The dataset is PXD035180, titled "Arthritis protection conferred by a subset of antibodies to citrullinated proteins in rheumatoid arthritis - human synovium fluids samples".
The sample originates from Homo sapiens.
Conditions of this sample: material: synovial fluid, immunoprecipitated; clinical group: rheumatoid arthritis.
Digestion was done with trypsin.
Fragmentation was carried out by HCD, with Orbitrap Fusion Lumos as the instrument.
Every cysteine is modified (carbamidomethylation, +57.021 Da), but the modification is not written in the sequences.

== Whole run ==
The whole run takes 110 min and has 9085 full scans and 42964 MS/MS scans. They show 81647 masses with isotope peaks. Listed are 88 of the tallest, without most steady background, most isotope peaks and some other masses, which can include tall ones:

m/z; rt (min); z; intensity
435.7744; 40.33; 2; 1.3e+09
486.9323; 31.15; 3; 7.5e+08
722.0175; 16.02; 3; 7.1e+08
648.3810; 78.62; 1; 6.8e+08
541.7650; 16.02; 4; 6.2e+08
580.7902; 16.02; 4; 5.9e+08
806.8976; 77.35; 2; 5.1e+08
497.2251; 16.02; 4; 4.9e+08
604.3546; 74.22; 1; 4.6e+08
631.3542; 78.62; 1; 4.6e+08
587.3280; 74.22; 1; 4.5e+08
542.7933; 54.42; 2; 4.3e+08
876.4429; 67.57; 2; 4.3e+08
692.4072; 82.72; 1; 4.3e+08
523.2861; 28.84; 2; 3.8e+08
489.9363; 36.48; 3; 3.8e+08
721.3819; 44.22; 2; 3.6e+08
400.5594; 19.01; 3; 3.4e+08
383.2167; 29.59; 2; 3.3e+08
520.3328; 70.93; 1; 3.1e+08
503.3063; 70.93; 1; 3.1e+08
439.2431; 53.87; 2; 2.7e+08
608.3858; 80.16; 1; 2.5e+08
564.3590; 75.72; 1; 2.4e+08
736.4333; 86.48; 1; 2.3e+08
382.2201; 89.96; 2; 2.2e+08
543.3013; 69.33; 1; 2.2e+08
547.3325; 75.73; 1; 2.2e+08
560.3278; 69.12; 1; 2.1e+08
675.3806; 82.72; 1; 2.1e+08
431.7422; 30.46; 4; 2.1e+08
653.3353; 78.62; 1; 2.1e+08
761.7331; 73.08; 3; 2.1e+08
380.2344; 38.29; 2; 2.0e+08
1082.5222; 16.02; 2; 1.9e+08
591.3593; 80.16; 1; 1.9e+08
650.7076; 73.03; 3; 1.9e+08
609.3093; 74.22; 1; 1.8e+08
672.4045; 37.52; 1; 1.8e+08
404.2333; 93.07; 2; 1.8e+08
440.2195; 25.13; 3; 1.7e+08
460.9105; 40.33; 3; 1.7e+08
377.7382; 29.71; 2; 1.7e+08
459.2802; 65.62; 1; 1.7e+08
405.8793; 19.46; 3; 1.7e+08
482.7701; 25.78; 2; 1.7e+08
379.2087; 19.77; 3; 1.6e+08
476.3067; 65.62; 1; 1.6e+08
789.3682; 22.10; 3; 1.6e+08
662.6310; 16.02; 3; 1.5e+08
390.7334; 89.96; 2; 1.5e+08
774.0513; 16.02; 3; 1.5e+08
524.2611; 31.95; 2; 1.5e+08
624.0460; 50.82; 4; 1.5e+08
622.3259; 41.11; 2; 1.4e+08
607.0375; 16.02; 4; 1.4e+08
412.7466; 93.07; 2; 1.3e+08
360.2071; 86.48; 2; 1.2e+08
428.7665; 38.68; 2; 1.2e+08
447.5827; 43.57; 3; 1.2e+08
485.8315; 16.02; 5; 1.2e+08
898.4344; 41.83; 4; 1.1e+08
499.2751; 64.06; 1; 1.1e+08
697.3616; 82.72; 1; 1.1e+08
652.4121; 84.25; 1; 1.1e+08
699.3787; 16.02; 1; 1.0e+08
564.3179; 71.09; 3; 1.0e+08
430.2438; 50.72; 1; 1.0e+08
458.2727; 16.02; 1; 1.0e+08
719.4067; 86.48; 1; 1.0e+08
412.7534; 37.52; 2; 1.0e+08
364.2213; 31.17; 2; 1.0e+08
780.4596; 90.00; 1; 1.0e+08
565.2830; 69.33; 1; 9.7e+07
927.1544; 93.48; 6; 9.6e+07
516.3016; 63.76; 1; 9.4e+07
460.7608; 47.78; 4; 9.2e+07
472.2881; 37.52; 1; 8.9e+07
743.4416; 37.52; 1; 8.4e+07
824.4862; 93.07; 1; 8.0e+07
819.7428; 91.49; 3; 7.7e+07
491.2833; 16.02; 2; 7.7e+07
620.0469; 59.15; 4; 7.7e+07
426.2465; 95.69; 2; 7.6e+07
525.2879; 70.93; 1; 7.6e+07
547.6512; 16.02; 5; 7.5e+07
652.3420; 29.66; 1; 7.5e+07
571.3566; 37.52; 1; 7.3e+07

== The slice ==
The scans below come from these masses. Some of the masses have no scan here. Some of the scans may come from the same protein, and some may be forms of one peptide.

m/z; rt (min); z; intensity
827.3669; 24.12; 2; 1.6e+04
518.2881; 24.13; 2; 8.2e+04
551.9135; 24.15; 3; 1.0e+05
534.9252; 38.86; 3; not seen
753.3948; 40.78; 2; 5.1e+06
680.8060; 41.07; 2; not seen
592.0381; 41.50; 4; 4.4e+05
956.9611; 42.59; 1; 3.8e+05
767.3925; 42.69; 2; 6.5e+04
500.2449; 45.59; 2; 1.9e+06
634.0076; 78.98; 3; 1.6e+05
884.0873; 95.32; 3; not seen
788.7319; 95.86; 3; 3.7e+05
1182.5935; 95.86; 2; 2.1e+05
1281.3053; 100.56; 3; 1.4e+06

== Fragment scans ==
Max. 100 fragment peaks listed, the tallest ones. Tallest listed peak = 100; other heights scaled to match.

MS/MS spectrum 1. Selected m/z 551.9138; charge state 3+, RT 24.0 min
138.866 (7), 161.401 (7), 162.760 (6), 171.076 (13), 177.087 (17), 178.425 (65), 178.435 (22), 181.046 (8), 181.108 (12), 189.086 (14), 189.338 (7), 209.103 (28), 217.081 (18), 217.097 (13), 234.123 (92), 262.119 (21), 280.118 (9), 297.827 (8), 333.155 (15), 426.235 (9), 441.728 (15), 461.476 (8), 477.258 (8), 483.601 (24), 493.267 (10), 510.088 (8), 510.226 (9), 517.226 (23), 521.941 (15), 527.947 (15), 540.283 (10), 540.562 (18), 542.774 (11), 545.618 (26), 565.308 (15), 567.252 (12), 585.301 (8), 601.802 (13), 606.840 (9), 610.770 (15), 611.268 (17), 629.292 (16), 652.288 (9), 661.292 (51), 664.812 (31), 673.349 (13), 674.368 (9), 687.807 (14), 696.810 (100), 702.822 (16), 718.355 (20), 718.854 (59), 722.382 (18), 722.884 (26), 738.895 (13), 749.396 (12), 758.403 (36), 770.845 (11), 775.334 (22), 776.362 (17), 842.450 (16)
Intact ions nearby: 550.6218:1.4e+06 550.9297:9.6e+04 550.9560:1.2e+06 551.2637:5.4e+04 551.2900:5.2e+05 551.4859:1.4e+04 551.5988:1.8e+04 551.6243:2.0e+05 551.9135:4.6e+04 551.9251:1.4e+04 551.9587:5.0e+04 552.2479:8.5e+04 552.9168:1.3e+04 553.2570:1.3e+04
Best match: NFATSNKM[+15.9949]DM[+15.9949]TFSK, 0.90
Assignments:
234.123	a2
262.119	b2
333.155	b3
510.226	y8^2
567.252	y9^2
610.770	y10^2
611.268	y10^2+i
629.292	y5
652.288	y11-H2O^2
661.292	y11^2
664.812	y12-CH4SO^2
687.807	y12-H2O^2
696.810	y12^2

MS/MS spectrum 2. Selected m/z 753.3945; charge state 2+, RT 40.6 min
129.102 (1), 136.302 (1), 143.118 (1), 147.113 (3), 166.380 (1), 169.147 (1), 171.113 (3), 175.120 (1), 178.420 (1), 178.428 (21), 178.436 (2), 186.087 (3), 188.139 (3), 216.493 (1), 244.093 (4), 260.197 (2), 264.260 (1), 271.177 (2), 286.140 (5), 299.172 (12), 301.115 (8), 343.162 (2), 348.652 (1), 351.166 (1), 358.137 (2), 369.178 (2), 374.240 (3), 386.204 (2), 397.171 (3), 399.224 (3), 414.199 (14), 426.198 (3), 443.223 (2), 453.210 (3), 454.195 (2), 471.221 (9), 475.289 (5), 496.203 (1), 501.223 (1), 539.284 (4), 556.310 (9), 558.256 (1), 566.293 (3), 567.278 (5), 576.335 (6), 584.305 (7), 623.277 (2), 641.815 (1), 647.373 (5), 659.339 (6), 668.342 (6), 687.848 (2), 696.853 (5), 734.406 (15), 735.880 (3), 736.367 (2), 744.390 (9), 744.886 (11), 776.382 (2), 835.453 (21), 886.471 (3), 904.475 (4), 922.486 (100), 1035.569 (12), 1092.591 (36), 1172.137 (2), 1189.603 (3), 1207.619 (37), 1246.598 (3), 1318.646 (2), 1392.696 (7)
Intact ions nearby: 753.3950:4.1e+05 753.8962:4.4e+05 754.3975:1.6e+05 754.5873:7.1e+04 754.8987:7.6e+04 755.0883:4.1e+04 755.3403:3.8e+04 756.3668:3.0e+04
Best match: IGQDGISTSATTNLK, 0.99
Assignments:
129.102	y1-H2O
143.118	a2
147.113	y1
171.113	b2
186.087	internal-GQ
244.093	internal-QD
260.197	y2
271.177	a3
286.140	internal-DGI
299.172	b3
301.115	internal-GQD
358.137	internal-GQDG
374.240	y3
386.204	a4
397.171	b4-NH3
414.199	b4
443.223	a5
453.210	b5-H2O
454.195	b5-NH3
471.221	b5
475.289	y4
556.310	a6
566.293	b6-H2O
567.278	b6-NH3
576.335	y5
584.305	b6
647.373	y6
659.339	y13-H2O^2
668.342	y13^2
687.848	y14-H2O^2
696.853	y14^2
734.406	y7
744.390	parent-H2O^2
744.886	parent-NH3^2
835.453	y8
904.475	y9-H2O
922.486	y9
1035.569	y10
1092.591	y11
1189.603	y12-H2O
1207.619	y12
1246.598	b13
1318.646	y13-NH3
1392.696	y14

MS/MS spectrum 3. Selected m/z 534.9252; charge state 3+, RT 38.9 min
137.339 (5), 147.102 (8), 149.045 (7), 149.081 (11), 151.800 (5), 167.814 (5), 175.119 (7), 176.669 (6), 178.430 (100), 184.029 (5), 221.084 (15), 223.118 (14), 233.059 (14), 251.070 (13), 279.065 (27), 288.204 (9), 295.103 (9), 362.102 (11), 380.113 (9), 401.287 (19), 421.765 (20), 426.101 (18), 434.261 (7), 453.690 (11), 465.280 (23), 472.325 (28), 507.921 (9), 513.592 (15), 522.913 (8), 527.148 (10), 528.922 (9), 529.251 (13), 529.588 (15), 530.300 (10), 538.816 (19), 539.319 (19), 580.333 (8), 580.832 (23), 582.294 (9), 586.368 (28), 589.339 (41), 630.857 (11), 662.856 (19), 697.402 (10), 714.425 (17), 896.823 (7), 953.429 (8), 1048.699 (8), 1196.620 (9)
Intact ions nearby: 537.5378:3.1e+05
Best match: M[+31.9898]DM[+15.9949]TFSKQNALLR, 0.90
Assignments:
175.119	y1
251.070	a2
279.065	b2
288.204	y2
362.102	b3-CH4SO
401.287	y3
421.765	y7^2
426.101	b3
465.280	y8^2
472.325	y4
513.592	parent-CH4SO^3
527.148	b4
528.922	parent-H2O^3
529.251	parent-NH3^3
529.588	parent-NH3^3+i
530.300	y9-NH3^2
538.816	y9^2
539.319	y9^2+i
580.333	y10-H2O^2
586.368	y5
589.339	y10^2
630.857	y11-CH4SO^2
662.856	y11^2
697.402	y6-NH3
714.425	y6

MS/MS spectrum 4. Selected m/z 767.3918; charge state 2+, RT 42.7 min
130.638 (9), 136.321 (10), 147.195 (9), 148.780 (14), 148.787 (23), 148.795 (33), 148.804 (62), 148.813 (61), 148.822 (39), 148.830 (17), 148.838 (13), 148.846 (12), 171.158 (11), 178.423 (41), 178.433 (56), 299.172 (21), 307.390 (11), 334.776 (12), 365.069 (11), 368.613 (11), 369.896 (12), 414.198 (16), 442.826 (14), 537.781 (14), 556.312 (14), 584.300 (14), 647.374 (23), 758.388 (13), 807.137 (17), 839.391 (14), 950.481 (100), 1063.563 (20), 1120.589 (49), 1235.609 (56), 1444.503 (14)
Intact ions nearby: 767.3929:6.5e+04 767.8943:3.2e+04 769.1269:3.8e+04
Best match: IGQDGIS[+27.9949]TSATTNLK, 0.15 or IGQDGISTS[+27.9949]ATTNLK, 0.15 or IGQDGIST[+27.9949]SATTNLK, 0.10 or something unlisted, 0.60
Too few site-determining ions to place the modification firmly.
Assignments, taking the likeliest candidate:
299.172	b3
414.198	b4
556.312	a6
584.300	b6
647.374	y6
758.388	parent-H2O^2
950.481	y9
1063.563	y10
1120.589	y11
1235.609	y12

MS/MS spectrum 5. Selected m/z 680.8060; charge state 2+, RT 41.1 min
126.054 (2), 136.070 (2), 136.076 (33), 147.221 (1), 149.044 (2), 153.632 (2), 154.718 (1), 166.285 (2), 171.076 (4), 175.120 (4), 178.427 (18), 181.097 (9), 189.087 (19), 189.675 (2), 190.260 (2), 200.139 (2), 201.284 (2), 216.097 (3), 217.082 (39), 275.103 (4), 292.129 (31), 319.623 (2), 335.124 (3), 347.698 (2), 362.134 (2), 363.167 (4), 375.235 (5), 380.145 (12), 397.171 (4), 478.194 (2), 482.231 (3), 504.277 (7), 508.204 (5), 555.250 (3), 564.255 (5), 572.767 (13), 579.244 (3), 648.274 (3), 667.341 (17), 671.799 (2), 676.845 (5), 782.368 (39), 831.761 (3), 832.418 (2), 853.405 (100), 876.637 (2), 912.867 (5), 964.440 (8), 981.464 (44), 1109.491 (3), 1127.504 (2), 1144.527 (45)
Best match: SEYQADYESLR, 0.99
Assignments:
136.076	imm(Y)
175.120	y1
189.087	a2
217.082	b2
292.129	internal-YQ
362.134	b3-H2O
363.167	internal-YQA
375.235	y3
380.145	b3
478.194	internal-YQAD
482.231	y8-H2O^2
504.277	y4
508.204	b4
564.255	y9-NH3^2
572.767	y9^2
579.244	b5
667.341	y5
671.799	parent-H2O^2
782.368	y6
853.405	y7
964.440	y8-NH3
981.464	y8
1127.504	y9-NH3
1144.527	y9

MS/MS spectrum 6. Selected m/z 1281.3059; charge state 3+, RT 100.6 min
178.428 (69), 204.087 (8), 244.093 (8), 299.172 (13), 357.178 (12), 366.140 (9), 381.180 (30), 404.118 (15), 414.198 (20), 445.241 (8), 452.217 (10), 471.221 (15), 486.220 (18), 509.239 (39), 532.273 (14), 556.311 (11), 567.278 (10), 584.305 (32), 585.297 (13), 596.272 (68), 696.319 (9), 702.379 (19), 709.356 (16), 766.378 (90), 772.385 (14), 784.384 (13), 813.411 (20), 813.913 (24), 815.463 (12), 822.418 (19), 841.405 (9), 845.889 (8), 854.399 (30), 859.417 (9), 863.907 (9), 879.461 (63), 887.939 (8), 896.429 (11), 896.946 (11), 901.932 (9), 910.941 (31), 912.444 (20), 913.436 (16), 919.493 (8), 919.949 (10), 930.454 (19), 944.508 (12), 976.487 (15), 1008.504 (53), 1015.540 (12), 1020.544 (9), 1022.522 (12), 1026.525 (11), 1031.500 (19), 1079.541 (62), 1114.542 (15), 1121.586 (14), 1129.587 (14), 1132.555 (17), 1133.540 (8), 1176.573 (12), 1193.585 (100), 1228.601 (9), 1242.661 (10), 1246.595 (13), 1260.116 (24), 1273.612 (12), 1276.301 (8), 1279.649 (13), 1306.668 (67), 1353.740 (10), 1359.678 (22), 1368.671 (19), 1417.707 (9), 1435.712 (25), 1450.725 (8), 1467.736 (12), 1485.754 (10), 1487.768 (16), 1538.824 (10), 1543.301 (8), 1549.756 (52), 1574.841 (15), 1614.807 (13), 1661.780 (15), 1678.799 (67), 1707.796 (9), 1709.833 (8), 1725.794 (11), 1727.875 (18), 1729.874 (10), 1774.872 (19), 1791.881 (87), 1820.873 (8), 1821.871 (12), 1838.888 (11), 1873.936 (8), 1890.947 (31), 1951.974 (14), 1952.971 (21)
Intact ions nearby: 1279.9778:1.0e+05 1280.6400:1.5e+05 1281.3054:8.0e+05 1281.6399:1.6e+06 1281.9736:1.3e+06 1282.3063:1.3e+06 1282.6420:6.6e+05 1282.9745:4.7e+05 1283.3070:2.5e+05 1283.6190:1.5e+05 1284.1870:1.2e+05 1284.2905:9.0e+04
Best match: no reliable match

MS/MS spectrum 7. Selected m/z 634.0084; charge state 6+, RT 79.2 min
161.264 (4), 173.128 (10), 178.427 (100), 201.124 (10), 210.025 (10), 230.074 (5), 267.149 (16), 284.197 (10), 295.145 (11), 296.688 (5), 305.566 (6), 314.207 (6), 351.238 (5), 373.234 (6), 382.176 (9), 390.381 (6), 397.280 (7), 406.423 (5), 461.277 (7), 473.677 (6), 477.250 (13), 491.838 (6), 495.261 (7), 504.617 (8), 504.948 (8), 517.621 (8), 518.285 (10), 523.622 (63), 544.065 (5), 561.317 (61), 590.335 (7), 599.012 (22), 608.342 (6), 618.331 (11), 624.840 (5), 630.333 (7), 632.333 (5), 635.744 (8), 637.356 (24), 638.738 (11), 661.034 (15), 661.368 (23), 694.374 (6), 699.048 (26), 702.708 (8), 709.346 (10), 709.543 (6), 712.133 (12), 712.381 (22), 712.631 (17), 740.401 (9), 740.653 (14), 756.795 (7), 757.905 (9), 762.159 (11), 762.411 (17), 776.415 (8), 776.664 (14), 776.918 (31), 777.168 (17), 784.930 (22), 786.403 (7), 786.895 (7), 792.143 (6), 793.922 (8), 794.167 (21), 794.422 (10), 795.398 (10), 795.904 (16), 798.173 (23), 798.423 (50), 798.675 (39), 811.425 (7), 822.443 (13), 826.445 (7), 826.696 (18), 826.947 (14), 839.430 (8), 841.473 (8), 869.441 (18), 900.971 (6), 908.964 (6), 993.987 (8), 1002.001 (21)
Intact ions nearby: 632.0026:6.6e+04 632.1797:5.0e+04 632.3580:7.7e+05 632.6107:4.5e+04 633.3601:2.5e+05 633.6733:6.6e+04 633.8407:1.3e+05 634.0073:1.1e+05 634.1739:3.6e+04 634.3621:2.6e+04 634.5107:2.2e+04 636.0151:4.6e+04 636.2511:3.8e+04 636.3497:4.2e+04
Best match: FFSLLSGSLNSHGLELNADILGTDKINSGAHKATLR at M+2, 0.90
Assignments:
267.149	a2
284.197	internal-ILG
295.145	b2
314.207	internal-SLL
382.176	b3
461.277	internal-FSLL
477.250	b4-H2O
495.261	b4
504.617	y14^3
504.948	y14^3+i
523.622	y15^3
561.317	y16^3
590.335	b5-H2O
599.012	y17^3
608.342	b5
637.356	y18^3
661.034	y19^3
661.368	y19^3+i
699.048	y20^3
776.415	y15-NH3^2
776.918	y15-NH3^2+i
784.930	y15^2
786.403	b15-H2O^2
786.895	b15-NH3^2
795.398	b15^2
795.904	b15^2+i
839.430	b8
841.473	y16^2
908.964	b17^2
1002.001	b19^2

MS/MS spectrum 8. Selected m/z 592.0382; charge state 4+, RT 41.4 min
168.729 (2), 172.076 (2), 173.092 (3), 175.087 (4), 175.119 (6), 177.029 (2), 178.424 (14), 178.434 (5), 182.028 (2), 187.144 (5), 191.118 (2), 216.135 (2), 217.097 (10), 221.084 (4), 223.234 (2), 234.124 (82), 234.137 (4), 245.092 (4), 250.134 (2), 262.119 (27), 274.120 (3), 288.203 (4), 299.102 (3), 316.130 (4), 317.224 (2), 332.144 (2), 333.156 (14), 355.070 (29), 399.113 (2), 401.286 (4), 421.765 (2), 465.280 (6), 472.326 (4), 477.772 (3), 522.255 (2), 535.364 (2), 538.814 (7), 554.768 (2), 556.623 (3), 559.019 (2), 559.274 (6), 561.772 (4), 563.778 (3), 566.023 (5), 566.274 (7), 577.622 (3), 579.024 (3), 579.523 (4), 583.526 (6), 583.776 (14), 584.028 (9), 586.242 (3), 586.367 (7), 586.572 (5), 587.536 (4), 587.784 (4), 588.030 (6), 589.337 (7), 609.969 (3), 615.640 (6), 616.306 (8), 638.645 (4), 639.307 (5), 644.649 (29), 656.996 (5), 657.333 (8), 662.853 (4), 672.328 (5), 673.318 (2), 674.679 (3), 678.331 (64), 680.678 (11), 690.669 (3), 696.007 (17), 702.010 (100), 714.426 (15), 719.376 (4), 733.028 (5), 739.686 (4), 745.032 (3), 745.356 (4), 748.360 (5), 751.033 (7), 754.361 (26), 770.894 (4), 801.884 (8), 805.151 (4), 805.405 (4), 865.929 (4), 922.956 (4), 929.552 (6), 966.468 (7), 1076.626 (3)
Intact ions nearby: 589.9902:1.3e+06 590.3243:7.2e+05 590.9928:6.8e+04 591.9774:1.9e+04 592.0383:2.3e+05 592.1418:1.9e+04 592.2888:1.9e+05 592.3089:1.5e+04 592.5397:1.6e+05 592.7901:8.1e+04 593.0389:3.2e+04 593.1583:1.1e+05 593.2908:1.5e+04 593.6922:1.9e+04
Against scan 3, the neutral mass is about 762.37 Da heavier. Shared peaks include that scan's y4, y5, y6, y7^2, y8^2, y9^2, y10^2 and y11^2.
Best match: NFATSNKM[+31.9898]DM[+15.9949]TFSKQNALLR, 0.90
Assignments:
173.092	internal-AT
175.119	y1
216.135	internal-SK
234.124	a2
245.092	b2-NH3
262.119	b2
288.203	y2
316.130	b3-NH3
333.156	b3
401.286	y3
421.765	y7^2
465.280	y8^2
472.326	y4
538.814	y9^2
577.622	y14^3
586.367	y5
587.536	parent-H2O^4
587.784	parent-NH3^4
588.030	parent-NH3^4+i
589.337	y10^2
615.640	y15^3
644.649	y16^3
662.853	y11^2
678.331	y17^3
702.010	y18^3
714.426	y6
745.356	b7-H2O
751.033	y19^3
801.884	y13^2
865.929	y14^2
922.956	y15^2
929.552	y8
966.468	y16^2
1076.626	y9

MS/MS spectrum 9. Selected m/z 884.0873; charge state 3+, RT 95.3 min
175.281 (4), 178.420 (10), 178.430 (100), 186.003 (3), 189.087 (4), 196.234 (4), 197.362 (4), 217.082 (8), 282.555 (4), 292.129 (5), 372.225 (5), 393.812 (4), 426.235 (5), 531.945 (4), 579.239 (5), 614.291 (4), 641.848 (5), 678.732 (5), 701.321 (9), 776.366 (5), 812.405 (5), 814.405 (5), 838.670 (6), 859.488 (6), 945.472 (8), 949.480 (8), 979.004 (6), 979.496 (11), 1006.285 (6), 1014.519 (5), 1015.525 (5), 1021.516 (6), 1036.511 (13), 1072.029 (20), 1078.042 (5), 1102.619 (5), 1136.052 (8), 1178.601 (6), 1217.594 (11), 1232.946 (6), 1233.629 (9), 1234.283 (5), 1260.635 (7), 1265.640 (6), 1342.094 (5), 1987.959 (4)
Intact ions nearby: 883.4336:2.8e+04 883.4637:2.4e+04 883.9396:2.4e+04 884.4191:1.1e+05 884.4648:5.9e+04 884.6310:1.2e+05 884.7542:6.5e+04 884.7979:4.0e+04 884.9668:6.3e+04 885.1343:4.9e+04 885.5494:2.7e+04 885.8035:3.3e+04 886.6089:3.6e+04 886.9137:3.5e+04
Compared with scan 5, this peptide measures about 1289.64 Da heavier. Shared peaks include scan 5's b2 and b5. Shifted by that mass, divided by the ion's charge: that scan's y9^2 to 1217.594 (y21^2 here).
Best match: SEYQADYESLRFFSLLSGSLNSH, 0.90
Assignments:
189.087	a2
217.082	b2
579.239	b5
614.291	y6
701.321	y7
814.405	y8
979.004	y17^2
1014.519	y10
1015.525	y10+i
1036.511	y18^2
1072.029	y19^2
1136.052	y20^2
1217.594	y21^2

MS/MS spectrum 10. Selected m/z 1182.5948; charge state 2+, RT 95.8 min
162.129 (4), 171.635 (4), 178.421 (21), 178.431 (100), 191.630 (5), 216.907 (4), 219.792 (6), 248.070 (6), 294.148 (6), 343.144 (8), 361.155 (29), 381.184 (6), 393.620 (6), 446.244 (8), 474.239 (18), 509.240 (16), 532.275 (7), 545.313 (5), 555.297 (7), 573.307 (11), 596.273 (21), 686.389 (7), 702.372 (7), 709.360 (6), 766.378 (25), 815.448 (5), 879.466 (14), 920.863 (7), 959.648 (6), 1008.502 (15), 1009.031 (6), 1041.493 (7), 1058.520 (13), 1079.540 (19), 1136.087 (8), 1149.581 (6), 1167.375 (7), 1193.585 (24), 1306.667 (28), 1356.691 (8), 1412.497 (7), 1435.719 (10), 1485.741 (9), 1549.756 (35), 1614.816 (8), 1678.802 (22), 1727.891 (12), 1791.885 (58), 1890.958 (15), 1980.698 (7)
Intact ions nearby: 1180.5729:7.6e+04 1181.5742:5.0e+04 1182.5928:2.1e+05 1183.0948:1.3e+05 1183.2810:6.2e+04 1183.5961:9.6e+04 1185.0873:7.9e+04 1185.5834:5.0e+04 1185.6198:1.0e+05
Best match: CSLLVLENELNAELGLSGASM[+15.9949]K, 0.99
Assignments:
248.070	b2
294.148	y2
343.144	b3-H2O
361.155	b3
381.184	y3
446.244	a4
474.239	b4
509.240	y5
532.275	y6-CH4SO
545.313	a5
555.297	b5-H2O
573.307	b5
596.273	y6
686.389	b6
709.360	y7
766.378	y8
815.448	b7
879.466	y9
1008.502	y10
1041.493	b9-NH3
1058.520	b9
1079.540	y11
1193.585	y12
1306.667	y13
1356.691	b12
1435.719	y14
1485.741	b13
1549.756	y15
1678.802	y16
1727.891	y17-CH4SO
1791.885	y17
1890.958	y18

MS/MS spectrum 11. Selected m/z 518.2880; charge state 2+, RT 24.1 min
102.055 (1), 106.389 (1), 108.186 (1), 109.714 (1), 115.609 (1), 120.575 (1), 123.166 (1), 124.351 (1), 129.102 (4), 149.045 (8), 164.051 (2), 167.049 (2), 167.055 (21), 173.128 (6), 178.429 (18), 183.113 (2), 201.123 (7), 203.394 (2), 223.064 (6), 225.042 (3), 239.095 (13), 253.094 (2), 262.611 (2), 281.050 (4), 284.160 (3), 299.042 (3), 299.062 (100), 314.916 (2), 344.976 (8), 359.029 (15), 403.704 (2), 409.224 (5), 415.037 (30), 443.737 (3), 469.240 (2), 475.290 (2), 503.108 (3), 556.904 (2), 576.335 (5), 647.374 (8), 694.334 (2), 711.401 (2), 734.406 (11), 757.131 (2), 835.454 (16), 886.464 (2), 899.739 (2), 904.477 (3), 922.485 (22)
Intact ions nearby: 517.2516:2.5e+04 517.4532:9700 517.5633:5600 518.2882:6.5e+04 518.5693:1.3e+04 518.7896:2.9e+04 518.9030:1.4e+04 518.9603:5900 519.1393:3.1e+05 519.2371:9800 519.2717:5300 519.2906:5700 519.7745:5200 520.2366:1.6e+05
Against scan 2, the neutral mass is about 470.21 Da lighter. Recurring here: scan 2's y4, y5, y6, y7, y8 and y9.
Best match: ISTSATTNLK, 0.99
Assignments:
129.102	y1-H2O
173.128	a2
183.113	b2-H2O
201.123	b2
284.160	b3-H2O
409.224	y8-H2O^2
475.290	y4
576.335	y5
647.374	y6
734.406	y7
835.454	y8
904.477	y9-H2O
922.485	y9

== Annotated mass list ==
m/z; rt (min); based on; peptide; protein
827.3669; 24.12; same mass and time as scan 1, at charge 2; NFATSNKM[+15.9949]DM[+15.9949]TFSK; APOB
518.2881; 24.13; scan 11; ISTSATTNLK; APOB
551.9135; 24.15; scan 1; NFATSNKM[+15.9949]DM[+15.9949]TFSK; APOB
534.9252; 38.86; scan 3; M[+31.9898]DM[+15.9949]TFSKQNALLR; APOB
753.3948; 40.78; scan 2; IGQDGISTSATTNLK; APOB
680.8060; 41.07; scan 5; SEYQADYESLR; APOB
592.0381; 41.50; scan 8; NFATSNKM[+31.9898]DM[+15.9949]TFSKQNALLR; APOB
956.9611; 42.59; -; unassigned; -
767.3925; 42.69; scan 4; IGQDGIS[+27.9949]TSATTNLK (only a guess); APOB, if the peptide is right
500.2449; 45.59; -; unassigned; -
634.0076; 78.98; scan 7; FFSLLSGSLNSHGLELNADILGTDKINSGAHKATLR at M+2; APOB
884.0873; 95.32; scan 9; SEYQADYESLRFFSLLSGSLNSH; APOB
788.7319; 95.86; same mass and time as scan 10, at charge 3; CSLLVLENELNAELGLSGASM[+15.9949]K; APOB
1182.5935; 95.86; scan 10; CSLLVLENELNAELGLSGASM[+15.9949]K; APOB
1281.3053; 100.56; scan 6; unassigned; -

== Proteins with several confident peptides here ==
- Scans 1, 2, 3, 5, 7, 8, 9, 10 and 11: 9 peptides of Apolipoprotein B-100 (APOB, P04114). These scans cover residues 1580-1683 of its 4563 residues. Scan 4 may belong here too.